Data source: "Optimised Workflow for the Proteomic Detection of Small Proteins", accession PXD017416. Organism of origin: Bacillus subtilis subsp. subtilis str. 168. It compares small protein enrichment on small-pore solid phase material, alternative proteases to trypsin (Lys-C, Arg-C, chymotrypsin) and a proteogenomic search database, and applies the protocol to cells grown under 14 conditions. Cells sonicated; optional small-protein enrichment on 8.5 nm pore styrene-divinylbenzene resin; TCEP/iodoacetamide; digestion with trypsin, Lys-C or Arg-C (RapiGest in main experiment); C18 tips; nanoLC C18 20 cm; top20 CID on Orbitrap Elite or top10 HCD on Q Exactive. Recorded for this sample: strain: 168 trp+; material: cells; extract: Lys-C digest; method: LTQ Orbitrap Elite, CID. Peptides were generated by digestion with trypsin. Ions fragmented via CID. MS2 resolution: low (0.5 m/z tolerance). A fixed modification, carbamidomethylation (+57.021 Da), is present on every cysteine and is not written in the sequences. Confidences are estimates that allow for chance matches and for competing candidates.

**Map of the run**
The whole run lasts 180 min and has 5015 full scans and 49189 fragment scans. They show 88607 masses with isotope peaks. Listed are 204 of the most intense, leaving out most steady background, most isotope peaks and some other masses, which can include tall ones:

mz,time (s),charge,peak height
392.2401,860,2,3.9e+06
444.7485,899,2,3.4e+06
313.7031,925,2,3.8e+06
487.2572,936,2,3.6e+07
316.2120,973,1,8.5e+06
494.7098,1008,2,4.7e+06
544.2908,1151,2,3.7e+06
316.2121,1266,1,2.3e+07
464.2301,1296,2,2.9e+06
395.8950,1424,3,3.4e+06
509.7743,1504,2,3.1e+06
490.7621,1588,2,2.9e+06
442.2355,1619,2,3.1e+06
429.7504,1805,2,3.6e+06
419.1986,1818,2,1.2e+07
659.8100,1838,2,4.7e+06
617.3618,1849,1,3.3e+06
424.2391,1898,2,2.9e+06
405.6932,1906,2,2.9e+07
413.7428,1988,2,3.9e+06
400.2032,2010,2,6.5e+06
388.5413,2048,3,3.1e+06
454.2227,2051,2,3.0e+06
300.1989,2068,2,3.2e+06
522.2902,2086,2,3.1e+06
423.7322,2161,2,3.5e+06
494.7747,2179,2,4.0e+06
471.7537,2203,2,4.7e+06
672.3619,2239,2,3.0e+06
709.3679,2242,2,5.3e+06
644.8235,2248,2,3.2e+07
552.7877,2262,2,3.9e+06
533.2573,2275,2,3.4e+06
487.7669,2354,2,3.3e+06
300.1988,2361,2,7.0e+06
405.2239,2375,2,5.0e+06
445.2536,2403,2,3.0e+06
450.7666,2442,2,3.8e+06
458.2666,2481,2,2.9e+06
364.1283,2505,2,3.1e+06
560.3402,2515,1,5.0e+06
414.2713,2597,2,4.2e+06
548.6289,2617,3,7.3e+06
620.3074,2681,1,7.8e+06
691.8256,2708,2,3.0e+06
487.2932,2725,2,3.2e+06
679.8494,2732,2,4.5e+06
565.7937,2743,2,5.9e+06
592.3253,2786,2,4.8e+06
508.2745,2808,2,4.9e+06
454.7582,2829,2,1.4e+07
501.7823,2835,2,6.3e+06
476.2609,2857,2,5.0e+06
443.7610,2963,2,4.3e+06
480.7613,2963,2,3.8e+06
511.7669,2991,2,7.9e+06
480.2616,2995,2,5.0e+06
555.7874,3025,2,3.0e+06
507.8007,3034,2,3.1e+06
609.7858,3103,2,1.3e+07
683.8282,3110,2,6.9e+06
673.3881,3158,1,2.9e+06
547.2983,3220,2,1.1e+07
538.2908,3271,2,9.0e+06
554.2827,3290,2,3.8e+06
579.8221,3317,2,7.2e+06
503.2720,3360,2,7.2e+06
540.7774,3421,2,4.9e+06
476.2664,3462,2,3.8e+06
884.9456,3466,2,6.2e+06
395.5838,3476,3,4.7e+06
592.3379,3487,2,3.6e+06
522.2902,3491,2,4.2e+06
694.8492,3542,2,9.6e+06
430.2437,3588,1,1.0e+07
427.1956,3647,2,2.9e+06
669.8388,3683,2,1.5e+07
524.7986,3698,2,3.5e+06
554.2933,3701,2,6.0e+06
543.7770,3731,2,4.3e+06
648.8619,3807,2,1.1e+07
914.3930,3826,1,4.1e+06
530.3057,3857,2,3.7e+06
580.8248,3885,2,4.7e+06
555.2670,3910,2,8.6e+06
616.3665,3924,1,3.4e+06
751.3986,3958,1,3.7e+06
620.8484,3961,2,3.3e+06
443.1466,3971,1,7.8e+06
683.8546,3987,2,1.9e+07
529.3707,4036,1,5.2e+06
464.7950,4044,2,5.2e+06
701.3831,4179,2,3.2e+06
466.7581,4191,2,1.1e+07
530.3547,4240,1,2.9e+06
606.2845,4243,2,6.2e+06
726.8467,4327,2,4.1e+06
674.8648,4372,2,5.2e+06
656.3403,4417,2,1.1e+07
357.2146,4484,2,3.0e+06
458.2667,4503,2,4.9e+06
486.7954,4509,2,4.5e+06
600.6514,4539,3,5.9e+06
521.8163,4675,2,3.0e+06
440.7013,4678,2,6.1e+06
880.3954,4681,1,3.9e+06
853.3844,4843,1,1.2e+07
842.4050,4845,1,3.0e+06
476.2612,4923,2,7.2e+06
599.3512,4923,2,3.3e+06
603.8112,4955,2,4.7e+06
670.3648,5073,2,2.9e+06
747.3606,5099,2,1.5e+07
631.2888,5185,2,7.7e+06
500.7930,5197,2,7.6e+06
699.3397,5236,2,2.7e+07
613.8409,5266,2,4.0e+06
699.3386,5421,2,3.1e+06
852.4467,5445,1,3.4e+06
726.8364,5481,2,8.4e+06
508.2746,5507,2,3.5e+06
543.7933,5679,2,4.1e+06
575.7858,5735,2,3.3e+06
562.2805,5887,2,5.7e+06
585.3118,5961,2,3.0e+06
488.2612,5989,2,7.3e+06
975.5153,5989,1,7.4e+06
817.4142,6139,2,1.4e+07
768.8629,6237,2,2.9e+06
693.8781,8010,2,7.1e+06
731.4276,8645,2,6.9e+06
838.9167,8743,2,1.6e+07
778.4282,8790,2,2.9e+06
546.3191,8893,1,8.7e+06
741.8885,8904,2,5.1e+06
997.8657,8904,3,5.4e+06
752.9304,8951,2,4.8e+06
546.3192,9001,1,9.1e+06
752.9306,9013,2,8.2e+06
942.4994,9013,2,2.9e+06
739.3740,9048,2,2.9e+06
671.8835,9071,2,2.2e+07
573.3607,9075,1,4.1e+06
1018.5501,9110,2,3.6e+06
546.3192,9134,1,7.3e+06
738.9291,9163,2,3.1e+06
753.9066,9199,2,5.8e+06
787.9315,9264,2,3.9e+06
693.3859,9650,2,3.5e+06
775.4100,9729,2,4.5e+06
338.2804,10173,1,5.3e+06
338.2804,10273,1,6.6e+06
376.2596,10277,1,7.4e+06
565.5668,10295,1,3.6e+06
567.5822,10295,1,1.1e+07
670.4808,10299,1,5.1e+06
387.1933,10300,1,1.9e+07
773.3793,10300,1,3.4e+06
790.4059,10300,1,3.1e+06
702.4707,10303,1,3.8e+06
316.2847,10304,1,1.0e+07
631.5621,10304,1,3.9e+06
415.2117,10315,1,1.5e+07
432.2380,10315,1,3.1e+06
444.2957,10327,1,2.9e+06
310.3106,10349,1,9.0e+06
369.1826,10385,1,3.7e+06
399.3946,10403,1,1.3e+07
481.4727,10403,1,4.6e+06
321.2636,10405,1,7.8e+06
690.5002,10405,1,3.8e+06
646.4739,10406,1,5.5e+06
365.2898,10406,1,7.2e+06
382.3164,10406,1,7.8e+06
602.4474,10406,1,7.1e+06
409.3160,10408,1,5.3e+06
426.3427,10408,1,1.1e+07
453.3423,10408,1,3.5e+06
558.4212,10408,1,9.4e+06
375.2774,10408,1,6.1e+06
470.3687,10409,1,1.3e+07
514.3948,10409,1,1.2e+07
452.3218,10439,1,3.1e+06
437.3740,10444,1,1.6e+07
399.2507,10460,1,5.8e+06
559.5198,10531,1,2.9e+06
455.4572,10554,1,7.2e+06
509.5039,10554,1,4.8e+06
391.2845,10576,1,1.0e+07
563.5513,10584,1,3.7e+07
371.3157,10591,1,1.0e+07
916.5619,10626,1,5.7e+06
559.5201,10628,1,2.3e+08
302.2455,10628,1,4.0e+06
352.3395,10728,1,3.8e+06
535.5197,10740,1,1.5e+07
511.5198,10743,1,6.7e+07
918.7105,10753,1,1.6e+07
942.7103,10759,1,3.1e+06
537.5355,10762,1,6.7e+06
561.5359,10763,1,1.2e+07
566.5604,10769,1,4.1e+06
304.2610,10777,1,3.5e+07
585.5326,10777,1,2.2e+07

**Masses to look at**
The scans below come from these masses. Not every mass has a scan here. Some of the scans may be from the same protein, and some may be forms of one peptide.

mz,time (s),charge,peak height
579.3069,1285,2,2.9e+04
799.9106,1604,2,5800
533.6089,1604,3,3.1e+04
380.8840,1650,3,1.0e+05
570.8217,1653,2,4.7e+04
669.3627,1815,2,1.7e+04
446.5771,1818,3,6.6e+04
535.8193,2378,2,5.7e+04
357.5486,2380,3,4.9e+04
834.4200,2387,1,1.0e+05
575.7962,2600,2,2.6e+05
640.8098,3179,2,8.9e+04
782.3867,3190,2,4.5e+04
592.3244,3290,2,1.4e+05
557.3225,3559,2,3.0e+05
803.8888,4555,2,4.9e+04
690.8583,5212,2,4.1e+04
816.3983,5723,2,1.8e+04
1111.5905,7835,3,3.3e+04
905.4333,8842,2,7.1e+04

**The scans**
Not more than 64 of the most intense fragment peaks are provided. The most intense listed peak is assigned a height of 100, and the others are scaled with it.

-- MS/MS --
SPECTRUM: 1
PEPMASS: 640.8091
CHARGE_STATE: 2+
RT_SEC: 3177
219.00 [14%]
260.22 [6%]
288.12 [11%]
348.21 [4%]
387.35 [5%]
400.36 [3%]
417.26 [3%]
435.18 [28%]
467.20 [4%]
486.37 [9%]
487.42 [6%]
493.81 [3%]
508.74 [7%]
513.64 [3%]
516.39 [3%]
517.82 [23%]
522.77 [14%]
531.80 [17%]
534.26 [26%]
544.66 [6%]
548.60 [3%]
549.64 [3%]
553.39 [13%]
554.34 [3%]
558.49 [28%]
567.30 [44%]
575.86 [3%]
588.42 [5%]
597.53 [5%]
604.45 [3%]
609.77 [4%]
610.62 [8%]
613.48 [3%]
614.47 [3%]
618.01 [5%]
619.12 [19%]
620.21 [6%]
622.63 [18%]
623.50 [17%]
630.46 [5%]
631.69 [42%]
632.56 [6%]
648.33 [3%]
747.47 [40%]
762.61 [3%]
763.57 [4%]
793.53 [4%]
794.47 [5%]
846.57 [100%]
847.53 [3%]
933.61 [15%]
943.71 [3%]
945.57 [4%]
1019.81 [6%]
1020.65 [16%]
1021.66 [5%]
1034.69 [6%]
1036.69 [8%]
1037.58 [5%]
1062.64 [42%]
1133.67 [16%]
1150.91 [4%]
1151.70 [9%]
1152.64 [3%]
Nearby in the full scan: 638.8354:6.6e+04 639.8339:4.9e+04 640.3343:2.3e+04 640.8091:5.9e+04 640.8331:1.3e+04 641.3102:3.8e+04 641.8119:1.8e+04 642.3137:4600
Interpreted peaks: {"y2": 219.00, "y3": 348.21, "b3": 400.36, "y4-H2O": 417.26, "y4": 435.18, "y5-H2O": 516.39, "b9^2": 531.80, "y5": 534.26, "b10-H2O^2": 558.49, "b10^2": 567.30, "b5-H2O": 630.46, "parent-H2O^2": 631.69, "b5": 648.33, "b6": 747.47, "b7": 846.57, "b7 13C": 847.53, "b8": 933.61, "y9-NH3": 1020.65, "y9-NH3 13C": 1021.66, "b9": 1062.64, "b10": 1133.67}
Plausible peptides:
#1 NERFTVVSEAE | 99%
Source protein: Uncharacterized protein YwnB (ywnB, P71037)

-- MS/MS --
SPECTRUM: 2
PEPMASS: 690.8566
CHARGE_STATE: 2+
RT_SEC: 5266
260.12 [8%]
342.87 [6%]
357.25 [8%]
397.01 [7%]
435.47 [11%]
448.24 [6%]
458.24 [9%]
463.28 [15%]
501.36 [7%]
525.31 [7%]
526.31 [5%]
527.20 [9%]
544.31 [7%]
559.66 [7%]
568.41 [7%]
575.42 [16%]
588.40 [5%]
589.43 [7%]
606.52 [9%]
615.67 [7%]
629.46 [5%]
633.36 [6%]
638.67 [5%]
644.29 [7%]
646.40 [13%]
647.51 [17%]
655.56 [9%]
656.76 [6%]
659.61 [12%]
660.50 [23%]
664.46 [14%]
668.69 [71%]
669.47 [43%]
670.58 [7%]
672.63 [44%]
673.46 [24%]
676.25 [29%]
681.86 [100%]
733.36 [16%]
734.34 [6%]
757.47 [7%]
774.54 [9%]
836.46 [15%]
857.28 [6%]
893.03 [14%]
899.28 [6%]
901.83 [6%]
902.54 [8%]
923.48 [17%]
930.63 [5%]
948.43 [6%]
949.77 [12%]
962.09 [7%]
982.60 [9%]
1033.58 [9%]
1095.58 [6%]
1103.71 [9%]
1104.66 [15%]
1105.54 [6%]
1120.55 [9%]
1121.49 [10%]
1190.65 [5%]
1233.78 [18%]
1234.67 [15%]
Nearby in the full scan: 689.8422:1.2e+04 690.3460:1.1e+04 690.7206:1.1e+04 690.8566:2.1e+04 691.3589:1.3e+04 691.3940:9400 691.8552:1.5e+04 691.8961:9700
Interpreted peaks: {"b3": 357.25, "b4": 458.24, "b5-H2O": 527.20, "y6": 668.69, "parent-H2O^2": 681.86, "y8": 836.46, "y9": 923.48, "y11-NH3": 1120.55}
Plausible peptides:
#1 (carb)-TVITSPAFTGSEK | 85%
Source protein: Nitrate reductase alpha chain (narG, P42175)

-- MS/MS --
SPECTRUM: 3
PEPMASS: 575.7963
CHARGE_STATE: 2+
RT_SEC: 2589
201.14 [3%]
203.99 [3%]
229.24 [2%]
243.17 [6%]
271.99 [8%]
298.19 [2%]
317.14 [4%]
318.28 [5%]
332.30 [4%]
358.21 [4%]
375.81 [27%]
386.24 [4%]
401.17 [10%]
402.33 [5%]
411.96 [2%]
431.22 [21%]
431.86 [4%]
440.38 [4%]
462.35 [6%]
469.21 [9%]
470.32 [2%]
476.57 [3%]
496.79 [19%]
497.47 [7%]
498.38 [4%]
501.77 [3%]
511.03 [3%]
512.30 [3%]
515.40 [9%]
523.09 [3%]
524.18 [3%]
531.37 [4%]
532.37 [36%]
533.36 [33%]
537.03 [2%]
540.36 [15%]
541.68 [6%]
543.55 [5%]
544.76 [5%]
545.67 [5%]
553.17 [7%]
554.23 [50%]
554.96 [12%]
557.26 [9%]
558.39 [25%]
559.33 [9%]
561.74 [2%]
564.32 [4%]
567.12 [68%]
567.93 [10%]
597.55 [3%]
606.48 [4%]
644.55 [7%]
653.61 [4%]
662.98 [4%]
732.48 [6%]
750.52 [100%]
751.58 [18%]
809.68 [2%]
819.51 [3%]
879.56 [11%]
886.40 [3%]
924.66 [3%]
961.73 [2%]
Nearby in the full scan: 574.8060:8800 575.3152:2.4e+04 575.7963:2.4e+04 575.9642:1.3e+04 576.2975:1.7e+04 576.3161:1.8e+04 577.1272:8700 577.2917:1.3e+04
Interpreted peaks: {"b2": 271.99, "y3": 332.30, "y7^2": 375.81, "b3": 401.17, "y8-H2O^2": 431.22, "y4": 469.21, "y9^2": 496.79, "y5": 540.36, "parent-H2O^2": 567.12, "y7": 750.52, "y7 13C": 751.58, "b7": 819.51, "y8": 879.56}
Plausible peptides:
#1 (carb)-DIEPIAHQGK | 75%
Source protein: Probable glycine dehydrogenase (decarboxylating) subunit 1 (gcvPA, P54376), if the peptide is right

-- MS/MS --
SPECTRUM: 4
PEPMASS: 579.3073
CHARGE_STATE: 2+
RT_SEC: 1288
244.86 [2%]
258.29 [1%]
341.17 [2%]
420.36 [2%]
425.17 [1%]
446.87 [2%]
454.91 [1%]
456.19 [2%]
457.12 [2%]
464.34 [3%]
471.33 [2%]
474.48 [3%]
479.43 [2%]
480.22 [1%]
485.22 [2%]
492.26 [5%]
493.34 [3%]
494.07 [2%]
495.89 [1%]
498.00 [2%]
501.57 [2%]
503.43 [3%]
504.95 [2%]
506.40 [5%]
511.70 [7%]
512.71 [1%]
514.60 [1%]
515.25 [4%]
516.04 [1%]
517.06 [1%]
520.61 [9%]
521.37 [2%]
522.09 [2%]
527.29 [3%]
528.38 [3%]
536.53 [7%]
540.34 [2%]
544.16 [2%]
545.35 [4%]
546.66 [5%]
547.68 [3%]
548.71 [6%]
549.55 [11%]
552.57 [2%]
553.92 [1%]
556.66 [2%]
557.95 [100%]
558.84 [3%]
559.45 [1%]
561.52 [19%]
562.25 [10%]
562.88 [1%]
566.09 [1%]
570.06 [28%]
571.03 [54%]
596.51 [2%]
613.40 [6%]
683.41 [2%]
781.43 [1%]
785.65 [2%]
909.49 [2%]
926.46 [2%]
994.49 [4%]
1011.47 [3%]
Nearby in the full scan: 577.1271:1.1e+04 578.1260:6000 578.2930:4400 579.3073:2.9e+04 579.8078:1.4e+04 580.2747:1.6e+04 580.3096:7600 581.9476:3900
Interpreted peaks: nothing assigned
Plausible peptides: no reliable match

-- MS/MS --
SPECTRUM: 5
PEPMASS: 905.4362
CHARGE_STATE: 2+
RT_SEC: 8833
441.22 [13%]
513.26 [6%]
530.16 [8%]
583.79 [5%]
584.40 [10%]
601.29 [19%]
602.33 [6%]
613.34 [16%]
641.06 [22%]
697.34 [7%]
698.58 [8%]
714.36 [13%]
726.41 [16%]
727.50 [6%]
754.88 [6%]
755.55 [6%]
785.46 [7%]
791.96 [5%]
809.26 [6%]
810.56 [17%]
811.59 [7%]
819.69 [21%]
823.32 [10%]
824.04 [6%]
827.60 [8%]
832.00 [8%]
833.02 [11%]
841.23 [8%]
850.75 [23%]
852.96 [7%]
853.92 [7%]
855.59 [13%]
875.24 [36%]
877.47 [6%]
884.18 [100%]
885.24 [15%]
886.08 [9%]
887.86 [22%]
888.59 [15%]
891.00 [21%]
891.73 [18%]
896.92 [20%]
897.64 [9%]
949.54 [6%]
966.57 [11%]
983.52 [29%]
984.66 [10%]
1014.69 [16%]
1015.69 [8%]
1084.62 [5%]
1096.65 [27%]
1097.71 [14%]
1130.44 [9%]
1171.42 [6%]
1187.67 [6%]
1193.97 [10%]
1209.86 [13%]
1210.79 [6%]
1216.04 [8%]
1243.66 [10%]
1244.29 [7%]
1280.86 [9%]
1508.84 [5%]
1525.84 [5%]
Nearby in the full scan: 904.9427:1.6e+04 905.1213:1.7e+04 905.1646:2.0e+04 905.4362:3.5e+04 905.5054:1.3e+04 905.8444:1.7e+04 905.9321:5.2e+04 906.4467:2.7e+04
Interpreted peaks: {"y3": 441.22, "b4-NH3": 513.26, "b4": 530.16, "b5": 601.29, "b5 13C": 602.33, "y5": 613.34, "y11^2": 641.06, "b6-NH3": 697.34, "y12^2": 698.58, "b6": 714.36, "y6": 726.41, "y6 13C": 727.50, "y14^2": 819.69, "b7": 827.60, "b14^2": 832.00, "y7": 855.59, "y8-NH3": 966.57, "y8": 983.52, "y8 13C": 984.66, "b9": 1084.62, "y9": 1096.65, "y9 13C": 1097.71, "y11": 1280.86, "b13": 1525.84}
Plausible peptides:
#1 (carb)-EEIDALIQELGDRHE | 85%
Source protein: Probable glycine dehydrogenase (decarboxylating) subunit 1 (gcvPA, P54376)

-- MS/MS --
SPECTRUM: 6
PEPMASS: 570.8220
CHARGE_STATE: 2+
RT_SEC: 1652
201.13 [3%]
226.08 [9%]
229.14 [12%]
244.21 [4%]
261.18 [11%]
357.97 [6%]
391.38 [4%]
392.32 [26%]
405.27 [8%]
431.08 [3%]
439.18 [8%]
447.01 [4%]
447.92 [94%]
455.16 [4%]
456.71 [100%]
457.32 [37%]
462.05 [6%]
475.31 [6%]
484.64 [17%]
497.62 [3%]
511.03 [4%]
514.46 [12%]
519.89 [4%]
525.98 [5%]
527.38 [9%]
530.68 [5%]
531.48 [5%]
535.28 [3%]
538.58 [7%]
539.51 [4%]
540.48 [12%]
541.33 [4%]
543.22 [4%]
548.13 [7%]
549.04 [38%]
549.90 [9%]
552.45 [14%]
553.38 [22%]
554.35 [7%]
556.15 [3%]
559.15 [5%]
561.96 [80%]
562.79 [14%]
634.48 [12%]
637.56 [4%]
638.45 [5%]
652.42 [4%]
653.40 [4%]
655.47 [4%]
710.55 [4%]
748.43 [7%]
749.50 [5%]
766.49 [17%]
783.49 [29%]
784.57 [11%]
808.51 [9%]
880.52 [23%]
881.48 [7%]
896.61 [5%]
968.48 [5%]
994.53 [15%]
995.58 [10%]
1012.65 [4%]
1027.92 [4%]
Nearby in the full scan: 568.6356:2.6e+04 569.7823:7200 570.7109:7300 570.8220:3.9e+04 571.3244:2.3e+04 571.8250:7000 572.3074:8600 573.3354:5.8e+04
Interpreted peaks: {"a2": 201.13, "b2": 229.14, "y2-NH3": 244.21, "y2": 261.18, "y7^2": 392.32, "y8-H2O^2": 447.92, "b4": 455.16, "y8^2": 456.71, "y9^2": 514.46, "b5": 554.35, "parent-H2O^2": 561.96, "y7-NH3": 766.49, "y7": 783.49, "y7 13C": 784.57, "b8": 880.52, "b8 13C": 881.48, "b9": 994.53, "b9 13C": 995.58}
Plausible peptides:
#1 LDEPVRAVNK | 99%
Source protein: Probable glycine dehydrogenase (decarboxylating) subunit 1 (gcvPA, P54376)

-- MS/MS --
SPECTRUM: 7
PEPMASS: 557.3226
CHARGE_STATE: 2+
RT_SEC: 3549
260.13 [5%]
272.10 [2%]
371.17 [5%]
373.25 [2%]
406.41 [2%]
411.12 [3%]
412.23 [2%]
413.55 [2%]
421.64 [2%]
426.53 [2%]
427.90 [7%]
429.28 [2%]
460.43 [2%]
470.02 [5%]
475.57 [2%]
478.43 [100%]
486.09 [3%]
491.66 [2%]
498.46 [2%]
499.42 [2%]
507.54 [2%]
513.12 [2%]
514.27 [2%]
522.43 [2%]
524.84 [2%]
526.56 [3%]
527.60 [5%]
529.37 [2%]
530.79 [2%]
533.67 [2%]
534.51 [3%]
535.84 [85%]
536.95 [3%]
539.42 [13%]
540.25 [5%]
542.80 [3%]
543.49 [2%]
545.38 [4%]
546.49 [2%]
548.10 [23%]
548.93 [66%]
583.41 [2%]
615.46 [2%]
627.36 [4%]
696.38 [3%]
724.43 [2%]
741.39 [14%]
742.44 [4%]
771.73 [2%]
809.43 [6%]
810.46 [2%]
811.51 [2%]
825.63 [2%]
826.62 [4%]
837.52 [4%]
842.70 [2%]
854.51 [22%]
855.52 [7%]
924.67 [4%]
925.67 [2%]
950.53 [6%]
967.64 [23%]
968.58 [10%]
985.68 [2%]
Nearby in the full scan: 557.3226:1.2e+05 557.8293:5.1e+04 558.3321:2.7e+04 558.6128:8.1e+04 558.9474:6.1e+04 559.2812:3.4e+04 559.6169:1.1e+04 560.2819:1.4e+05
Interpreted peaks: {"y2": 260.13, "y3": 373.25, "y8^2": 478.43, "b4": 499.42, "parent-H2O^2": 548.10, "b5": 627.36, "b6-NH3": 724.43, "b6": 741.39, "b6 13C": 742.44, "b7-NH3": 837.52, "y7": 842.70, "b7": 854.51, "b7 13C": 855.52, "b8-NH3": 950.53, "b8": 967.64, "b8 13C": 968.58}
Plausible peptides:
#1 (carb)-DIARQNLLK | 85%
Source protein: Probable glycine dehydrogenase (decarboxylating) subunit 1 (gcvPA, P54376)

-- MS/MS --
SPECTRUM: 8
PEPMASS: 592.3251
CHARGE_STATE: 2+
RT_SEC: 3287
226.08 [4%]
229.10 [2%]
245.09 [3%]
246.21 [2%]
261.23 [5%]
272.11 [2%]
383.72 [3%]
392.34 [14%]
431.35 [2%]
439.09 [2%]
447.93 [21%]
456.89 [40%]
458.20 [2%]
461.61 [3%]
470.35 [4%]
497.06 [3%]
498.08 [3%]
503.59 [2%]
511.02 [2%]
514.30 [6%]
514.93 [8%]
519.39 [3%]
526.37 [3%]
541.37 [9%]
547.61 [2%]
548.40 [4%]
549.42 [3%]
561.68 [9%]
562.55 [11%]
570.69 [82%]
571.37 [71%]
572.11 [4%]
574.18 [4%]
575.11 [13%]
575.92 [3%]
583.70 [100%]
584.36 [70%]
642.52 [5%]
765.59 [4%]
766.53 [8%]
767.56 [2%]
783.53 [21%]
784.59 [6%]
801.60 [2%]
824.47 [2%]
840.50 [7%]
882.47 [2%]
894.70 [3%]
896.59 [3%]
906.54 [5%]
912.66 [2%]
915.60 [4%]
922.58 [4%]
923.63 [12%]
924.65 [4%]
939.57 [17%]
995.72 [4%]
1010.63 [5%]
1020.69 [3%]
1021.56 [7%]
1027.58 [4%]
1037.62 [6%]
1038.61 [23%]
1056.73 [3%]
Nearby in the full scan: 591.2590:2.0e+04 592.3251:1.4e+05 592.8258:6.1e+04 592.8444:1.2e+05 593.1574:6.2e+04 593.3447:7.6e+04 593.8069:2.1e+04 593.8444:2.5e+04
Compared with scan 6, the neutral mass is about 43.01 Da heavier. Recurring here: scan 6's y2, y7, y7^2 and y8^2. Shifted by that mass: scan 6's b2 to 272.11, b8 to 923.63, b9 to 1037.62.
Interpreted peaks: {"y2": 261.23, "b2": 272.11, "y7^2": 392.34, "y4": 431.35, "y8-H2O^2": 447.93, "y8^2": 456.89, "a4": 470.35, "parent-H2O^2": 583.70, "y7-NH3": 766.53, "y7-NH3 13C": 767.56, "y7": 783.53, "y7 13C": 784.59, "b7": 824.47, "b8-NH3": 906.54, "y8": 912.66, "b8": 923.63, "b8 13C": 924.65, "y9-NH3": 1010.63, "b9-NH3": 1020.69, "y9": 1027.58, "b9": 1037.62}
Plausible peptides:
#1 (carb)-LDEPVRAVNK | 85%
Source protein: Probable glycine dehydrogenase (decarboxylating) subunit 1 (gcvPA, P54376)

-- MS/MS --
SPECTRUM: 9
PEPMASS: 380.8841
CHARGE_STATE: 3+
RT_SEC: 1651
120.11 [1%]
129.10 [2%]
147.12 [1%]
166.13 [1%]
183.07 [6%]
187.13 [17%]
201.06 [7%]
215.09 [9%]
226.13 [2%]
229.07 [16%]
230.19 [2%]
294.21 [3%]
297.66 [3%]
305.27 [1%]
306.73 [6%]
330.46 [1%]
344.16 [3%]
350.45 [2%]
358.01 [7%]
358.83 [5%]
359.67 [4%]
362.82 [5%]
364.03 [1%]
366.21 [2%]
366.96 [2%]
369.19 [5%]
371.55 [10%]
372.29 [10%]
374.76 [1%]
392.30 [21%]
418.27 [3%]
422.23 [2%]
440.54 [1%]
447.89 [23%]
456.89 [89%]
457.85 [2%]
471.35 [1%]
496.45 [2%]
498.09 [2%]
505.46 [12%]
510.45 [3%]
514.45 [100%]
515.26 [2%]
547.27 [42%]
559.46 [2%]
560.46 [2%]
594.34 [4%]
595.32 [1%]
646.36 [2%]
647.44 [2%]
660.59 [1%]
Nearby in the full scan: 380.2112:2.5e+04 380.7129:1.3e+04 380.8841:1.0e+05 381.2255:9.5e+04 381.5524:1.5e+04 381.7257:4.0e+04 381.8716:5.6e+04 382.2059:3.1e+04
The same neutral mass as scan 6, at another charge and at about the same time. The peaks in common include that scan's b2, y7^2, y8^2 and y9^2.
Interpreted peaks: {"a2": 201.06, "b2": 229.07, "y5^2": 294.21, "b3": 358.01, "y7^2": 392.30, "y8-H2O^2": 447.89, "y8^2": 456.89, "y9-H2O^2": 505.46, "y9^2": 514.45}
Plausible peptides:
#1 LDEPVRAVNK | 99%
Source protein: Probable glycine dehydrogenase (decarboxylating) subunit 1 (gcvPA, P54376)

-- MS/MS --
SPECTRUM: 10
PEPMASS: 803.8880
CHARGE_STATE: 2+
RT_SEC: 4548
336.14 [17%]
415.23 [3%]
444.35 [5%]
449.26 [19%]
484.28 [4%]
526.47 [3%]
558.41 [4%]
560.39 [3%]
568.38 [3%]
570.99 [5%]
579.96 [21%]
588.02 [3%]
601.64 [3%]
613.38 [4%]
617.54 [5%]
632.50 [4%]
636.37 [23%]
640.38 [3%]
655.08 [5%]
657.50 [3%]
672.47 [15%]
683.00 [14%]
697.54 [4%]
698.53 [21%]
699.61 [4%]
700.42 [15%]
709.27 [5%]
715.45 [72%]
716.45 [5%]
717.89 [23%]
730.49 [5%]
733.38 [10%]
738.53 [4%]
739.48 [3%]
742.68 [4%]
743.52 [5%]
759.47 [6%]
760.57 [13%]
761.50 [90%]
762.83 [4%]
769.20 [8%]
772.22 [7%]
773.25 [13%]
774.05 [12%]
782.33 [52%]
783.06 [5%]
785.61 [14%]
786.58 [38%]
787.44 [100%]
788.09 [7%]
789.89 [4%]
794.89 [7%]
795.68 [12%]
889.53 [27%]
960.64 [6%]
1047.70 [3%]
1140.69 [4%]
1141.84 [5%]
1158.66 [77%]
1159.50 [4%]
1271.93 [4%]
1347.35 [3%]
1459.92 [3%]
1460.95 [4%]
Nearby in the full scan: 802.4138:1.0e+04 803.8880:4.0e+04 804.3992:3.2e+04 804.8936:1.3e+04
Interpreted peaks: {"b2": 336.14, "b3": 449.26, "y5": 560.39, "y11^2": 579.96, "y12^2": 636.37, "b6-H2O": 700.42, "y13^2": 717.89, "b7-H2O": 787.44, "parent-H2O^2": 794.89, "y8": 889.53, "y9": 960.64, "y11-H2O": 1140.69, "y11": 1158.66, "y11 13C": 1159.50}
Plausible peptides:
#1 (carb)-EYLPTASNQGENLK | 85%
Source protein: Uncharacterized protein YwnB (ywnB, P71037)

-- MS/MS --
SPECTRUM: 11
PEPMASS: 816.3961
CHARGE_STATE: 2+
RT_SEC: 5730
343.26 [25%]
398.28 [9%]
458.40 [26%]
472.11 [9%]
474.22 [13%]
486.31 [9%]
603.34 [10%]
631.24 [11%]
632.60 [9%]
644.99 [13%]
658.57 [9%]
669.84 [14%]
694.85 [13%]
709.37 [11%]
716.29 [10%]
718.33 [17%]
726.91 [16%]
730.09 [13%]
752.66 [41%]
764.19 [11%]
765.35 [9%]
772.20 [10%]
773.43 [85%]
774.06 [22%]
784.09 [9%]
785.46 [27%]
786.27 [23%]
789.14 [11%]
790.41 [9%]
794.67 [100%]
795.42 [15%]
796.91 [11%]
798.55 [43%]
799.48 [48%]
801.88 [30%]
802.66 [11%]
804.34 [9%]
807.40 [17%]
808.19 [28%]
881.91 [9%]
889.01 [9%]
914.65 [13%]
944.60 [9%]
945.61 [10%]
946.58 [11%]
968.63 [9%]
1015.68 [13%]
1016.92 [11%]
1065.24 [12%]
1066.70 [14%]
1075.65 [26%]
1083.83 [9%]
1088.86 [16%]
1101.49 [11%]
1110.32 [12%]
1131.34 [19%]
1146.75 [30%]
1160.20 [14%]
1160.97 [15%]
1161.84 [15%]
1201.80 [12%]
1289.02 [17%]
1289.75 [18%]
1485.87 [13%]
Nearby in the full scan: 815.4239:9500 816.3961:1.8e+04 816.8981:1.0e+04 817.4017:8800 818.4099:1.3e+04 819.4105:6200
Interpreted peaks: {"y3": 343.26, "a5": 458.40, "b5": 486.31, "y5": 603.34, "y6": 718.33, "parent-H2O^2": 807.40, "b9": 914.65, "y8": 946.58, "y9": 1075.65, "y10": 1146.75, "b12": 1289.75, "b14": 1485.87}
Plausible peptides:
#1 AVSDLAEEVDMEPVK | 99%
Source protein: Nitrate reductase alpha chain (narG, P42175)

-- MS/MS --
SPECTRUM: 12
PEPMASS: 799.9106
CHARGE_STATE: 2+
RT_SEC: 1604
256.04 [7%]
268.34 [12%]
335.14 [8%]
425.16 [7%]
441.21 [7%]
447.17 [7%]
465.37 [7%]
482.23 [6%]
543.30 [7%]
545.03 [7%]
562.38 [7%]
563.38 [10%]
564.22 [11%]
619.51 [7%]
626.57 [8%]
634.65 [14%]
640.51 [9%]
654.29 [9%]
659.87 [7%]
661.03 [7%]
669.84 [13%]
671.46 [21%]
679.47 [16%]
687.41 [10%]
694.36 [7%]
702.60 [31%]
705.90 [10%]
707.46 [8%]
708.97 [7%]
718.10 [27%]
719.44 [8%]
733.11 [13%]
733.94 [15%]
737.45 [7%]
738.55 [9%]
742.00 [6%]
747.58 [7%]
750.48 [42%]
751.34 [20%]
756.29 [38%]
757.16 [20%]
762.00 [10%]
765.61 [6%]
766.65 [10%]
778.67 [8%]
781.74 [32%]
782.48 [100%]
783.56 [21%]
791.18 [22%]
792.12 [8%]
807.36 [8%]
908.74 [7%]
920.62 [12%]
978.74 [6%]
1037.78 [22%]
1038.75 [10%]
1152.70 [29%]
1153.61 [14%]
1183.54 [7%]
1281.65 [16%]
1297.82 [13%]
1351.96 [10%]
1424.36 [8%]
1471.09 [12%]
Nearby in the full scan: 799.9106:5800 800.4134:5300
Interpreted peaks: {"y4": 447.17, "y5": 562.38, "b7": 679.47, "y14^2": 750.48, "parent-H2O^2": 791.18, "b8": 807.36, "b9": 908.74, "y8": 920.62, "b10": 1037.78, "b10 13C": 1038.75, "b11": 1152.70, "b11 13C": 1153.61, "b12": 1281.65}
Plausible peptides:
#1 VPGRLVGQTEDENGK | 98%
Source protein: Probable glycine dehydrogenase (decarboxylating) subunit 1 (gcvPA, P54376)

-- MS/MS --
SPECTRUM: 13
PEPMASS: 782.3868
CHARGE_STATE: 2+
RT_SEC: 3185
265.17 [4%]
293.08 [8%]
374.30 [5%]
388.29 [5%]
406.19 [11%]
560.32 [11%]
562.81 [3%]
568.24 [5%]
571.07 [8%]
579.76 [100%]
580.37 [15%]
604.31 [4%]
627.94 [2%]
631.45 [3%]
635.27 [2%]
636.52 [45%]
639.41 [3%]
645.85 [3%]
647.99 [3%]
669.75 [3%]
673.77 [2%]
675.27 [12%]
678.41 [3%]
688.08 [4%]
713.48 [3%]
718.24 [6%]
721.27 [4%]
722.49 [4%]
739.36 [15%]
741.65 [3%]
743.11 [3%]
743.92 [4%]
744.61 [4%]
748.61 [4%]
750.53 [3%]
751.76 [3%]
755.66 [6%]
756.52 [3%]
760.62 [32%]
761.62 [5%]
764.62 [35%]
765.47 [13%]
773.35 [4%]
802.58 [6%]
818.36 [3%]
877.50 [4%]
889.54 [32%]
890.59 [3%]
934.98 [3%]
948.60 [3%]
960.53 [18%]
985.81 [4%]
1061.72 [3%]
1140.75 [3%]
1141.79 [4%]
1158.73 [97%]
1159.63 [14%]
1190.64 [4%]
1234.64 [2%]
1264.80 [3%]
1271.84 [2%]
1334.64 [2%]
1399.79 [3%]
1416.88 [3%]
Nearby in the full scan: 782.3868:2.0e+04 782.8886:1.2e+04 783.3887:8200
Compared with scan 10, this peptide measures about 43.00 Da lighter. The peaks in common include scan 10's y5, y8, y9, y11, y11^2 and y12^2. Shifted by that mass: that scan's b2 to 293.08, b3 to 406.19.
Interpreted peaks: {"a2": 265.17, "b2": 293.08, "y3": 374.30, "b3-H2O": 388.29, "b3": 406.19, "y5": 560.32, "y11-H2O^2": 571.07, "y11^2": 579.76, "b5": 604.31, "y12^2": 636.52, "b6": 675.27, "y7": 802.58, "y8": 889.54, "y8 13C": 890.59, "y9": 960.53, "y11": 1158.73, "y11 13C": 1159.63, "b11": 1190.64, "y12": 1271.84, "b13-H2O": 1399.79, "y13-H2O": 1416.88}
Plausible peptides:
#1 EYLPTASNQGENLK | 99%
Source protein: Uncharacterized protein YwnB (ywnB, P71037)

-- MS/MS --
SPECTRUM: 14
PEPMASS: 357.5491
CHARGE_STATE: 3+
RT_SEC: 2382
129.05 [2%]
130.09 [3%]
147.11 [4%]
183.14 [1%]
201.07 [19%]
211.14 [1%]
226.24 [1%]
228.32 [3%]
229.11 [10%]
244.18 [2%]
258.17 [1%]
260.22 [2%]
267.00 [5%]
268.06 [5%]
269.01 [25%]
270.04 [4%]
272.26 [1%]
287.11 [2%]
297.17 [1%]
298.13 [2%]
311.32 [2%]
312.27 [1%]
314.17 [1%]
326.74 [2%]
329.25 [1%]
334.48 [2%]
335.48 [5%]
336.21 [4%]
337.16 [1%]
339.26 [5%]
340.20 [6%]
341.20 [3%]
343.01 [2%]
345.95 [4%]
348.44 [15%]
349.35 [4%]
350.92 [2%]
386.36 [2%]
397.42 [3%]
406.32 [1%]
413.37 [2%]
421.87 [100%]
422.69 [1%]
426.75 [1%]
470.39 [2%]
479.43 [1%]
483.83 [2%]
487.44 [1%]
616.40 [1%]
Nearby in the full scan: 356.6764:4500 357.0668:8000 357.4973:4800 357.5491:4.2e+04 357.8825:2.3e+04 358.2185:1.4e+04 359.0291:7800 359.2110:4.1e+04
Interpreted peaks: {"y1-NH3": 130.09, "y1": 147.11, "a2": 201.07, "b2": 229.11, "y6^2": 386.36, "y7^2": 421.87}
Plausible peptides:
#1 DIARQNLLK | 90%
Source protein: Probable glycine dehydrogenase (decarboxylating) subunit 1 (gcvPA, P54376)

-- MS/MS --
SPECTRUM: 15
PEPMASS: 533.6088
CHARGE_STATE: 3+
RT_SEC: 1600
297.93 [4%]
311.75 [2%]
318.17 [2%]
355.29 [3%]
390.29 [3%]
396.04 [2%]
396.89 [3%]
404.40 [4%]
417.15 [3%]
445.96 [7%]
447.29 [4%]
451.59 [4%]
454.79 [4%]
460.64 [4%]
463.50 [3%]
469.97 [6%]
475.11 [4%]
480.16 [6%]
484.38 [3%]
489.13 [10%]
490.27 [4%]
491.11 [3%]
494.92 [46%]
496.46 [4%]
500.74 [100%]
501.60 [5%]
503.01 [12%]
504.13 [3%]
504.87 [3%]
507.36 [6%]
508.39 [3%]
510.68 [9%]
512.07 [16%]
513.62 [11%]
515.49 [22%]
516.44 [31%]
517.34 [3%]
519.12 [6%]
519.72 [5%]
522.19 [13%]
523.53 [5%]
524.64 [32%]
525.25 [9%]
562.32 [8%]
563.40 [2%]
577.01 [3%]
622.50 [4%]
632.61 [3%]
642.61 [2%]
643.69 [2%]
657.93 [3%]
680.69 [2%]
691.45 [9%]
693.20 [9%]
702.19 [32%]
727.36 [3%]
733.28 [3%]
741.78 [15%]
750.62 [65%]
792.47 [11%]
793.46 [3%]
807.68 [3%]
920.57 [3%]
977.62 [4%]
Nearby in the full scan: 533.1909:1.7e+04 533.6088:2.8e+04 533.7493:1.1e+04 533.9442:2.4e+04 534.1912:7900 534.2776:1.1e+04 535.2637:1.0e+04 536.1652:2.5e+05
The same neutral mass as scan 12, in a different charge state and at about the same time. Recurring here: that scan's b8, y4, y5, y8 and y14^2.
Interpreted peaks: {"y3": 318.17, "y7^2": 396.89, "y4": 447.29, "y9^2": 489.13, "y14^3": 500.74, "b10-H2O^2": 510.68, "b5": 523.53, "y5": 562.32, "y5 13C": 563.40, "b6": 622.50, "y6": 691.45, "y13-H2O^2": 693.20, "y13^2": 702.19, "y14-H2O^2 or y14-NH3^2": 741.78, "y14^2": 750.62, "y7": 792.47, "y7 13C": 793.46, "b8": 807.68, "y8": 920.57, "y9": 977.62}
Plausible peptides:
#1 VPGRLVGQTEDENGK | 99%
Source protein: Probable glycine dehydrogenase (decarboxylating) subunit 1 (gcvPA, P54376)

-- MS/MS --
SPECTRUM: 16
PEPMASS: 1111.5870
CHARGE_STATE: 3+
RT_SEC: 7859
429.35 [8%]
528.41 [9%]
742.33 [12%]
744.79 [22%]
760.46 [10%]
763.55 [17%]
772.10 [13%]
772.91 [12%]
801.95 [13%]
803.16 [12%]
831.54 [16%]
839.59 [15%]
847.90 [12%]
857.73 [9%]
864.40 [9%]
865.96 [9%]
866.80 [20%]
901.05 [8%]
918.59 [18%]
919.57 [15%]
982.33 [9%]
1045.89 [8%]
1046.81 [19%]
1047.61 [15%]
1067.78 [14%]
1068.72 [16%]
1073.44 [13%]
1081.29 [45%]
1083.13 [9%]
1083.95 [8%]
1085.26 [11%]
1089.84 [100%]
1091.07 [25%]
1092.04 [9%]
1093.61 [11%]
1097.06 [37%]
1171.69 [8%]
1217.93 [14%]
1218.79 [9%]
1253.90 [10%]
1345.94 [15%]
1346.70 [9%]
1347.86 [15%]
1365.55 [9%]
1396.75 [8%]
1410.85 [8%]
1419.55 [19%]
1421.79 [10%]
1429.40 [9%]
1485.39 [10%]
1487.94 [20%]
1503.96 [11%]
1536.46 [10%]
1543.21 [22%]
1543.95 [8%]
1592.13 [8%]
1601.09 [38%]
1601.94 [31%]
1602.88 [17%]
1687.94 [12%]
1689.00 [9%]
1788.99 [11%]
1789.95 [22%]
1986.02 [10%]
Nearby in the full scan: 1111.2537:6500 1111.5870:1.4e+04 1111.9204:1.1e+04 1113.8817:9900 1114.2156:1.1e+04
Interpreted peaks: {"b8-NH3": 831.54, "b21^2": 1045.89, "b22^2": 1081.29, "b13": 1345.94, "b28^2": 1365.55, "b29^2": 1429.40, "y30^2": 1536.46, "b16": 1601.09, "b16 13C": 1601.94, "b17": 1687.94, "b17 13C": 1689.00}
Plausible peptides:
#1 ATSNICSNQALNALAASVAMTALGKNGVKDIAR via the M+2 peak | 45%
Source protein: Probable glycine dehydrogenase (decarboxylating) subunit 1 (gcvPA, P54376), if the peptide is right

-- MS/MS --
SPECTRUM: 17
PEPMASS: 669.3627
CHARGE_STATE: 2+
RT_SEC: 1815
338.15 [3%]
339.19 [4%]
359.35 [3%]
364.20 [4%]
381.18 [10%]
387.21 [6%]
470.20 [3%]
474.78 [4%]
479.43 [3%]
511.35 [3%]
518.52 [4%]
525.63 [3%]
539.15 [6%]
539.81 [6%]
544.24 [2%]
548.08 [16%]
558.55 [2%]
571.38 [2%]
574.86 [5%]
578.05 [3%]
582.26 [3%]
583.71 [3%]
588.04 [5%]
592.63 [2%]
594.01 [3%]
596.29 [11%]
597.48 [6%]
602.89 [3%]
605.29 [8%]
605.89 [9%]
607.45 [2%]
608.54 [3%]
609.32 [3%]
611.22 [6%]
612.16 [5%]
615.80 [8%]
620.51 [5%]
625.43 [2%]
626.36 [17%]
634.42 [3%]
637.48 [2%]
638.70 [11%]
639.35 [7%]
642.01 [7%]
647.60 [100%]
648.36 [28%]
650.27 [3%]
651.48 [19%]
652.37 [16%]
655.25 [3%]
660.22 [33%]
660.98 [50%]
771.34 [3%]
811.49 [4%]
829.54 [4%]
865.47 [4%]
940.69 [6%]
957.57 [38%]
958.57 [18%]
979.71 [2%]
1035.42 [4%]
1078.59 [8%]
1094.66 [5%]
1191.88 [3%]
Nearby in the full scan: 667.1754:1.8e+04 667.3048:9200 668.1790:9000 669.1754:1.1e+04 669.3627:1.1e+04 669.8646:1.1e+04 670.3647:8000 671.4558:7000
Interpreted peaks: {"y3": 359.35, "b3": 381.18, "y9^2": 548.08, "b10^2": 596.29, "b5": 607.45, "y5-H2O": 626.36, "parent-H2O^2": 660.22, "y8": 957.57, "y8 13C": 958.57, "b9": 1078.59, "y9": 1094.66}
Plausible peptides:
#1 (carb)-TVHPESREVLK | 85%
Source protein: Probable glycine dehydrogenase (decarboxylating) subunit 1 (gcvPA, P54376)

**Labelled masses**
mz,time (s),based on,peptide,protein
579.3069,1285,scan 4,unknown,-
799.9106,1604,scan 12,VPGRLVGQTEDENGK,gcvPA
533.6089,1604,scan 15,VPGRLVGQTEDENGK,gcvPA
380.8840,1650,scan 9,LDEPVRAVNK,gcvPA
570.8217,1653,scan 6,LDEPVRAVNK,gcvPA
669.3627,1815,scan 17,(carb)-TVHPESREVLK,gcvPA
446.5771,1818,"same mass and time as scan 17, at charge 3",(carb)-TVHPESREVLK,gcvPA
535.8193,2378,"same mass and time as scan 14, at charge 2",DIARQNLLK,gcvPA
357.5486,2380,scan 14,DIARQNLLK,gcvPA
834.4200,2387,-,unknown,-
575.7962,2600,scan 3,(carb)-DIEPIAHQGK (uncertain),"gcvPA, if the peptide is right"
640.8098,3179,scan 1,NERFTVVSEAE,ywnB
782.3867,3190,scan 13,EYLPTASNQGENLK,ywnB
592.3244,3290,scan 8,(carb)-LDEPVRAVNK,gcvPA
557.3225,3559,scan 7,(carb)-DIARQNLLK,gcvPA
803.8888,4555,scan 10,(carb)-EYLPTASNQGENLK,ywnB
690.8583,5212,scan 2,(carb)-TVITSPAFTGSEK,narG
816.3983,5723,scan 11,AVSDLAEEVDMEPVK,narG
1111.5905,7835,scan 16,ATSNICSNQALNALAASVAMTALGKNGVKDIAR via the M+2 peak (only a guess),"gcvPA, if the peptide is right"
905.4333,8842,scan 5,(carb)-EEIDALIQELGDRHE,gcvPA

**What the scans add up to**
- Scans 1, 10 and 13: 2 peptides of Uncharacterized protein YwnB (ywnB, P71037). These scans cover residues 124-137 and 203-213 of its 213 residues.
- Scans 2 and 11: 2 peptides of Nitrate reductase alpha chain (narG, P42175). These scans cover residues 824-838 and 1000-1012 of its 1228 residues.
- Scans 5, 6, 7, 8, 9, 12, 14, 15 and 17: 5 peptides of Probable glycine dehydrogenase (decarboxylating) subunit 1 (gcvPA, P54376). These scans cover residues 163-173, 291-305, 353-361, 390-399 and 434-448 of its 448 residues. Scans 3 and 16 may belong here too.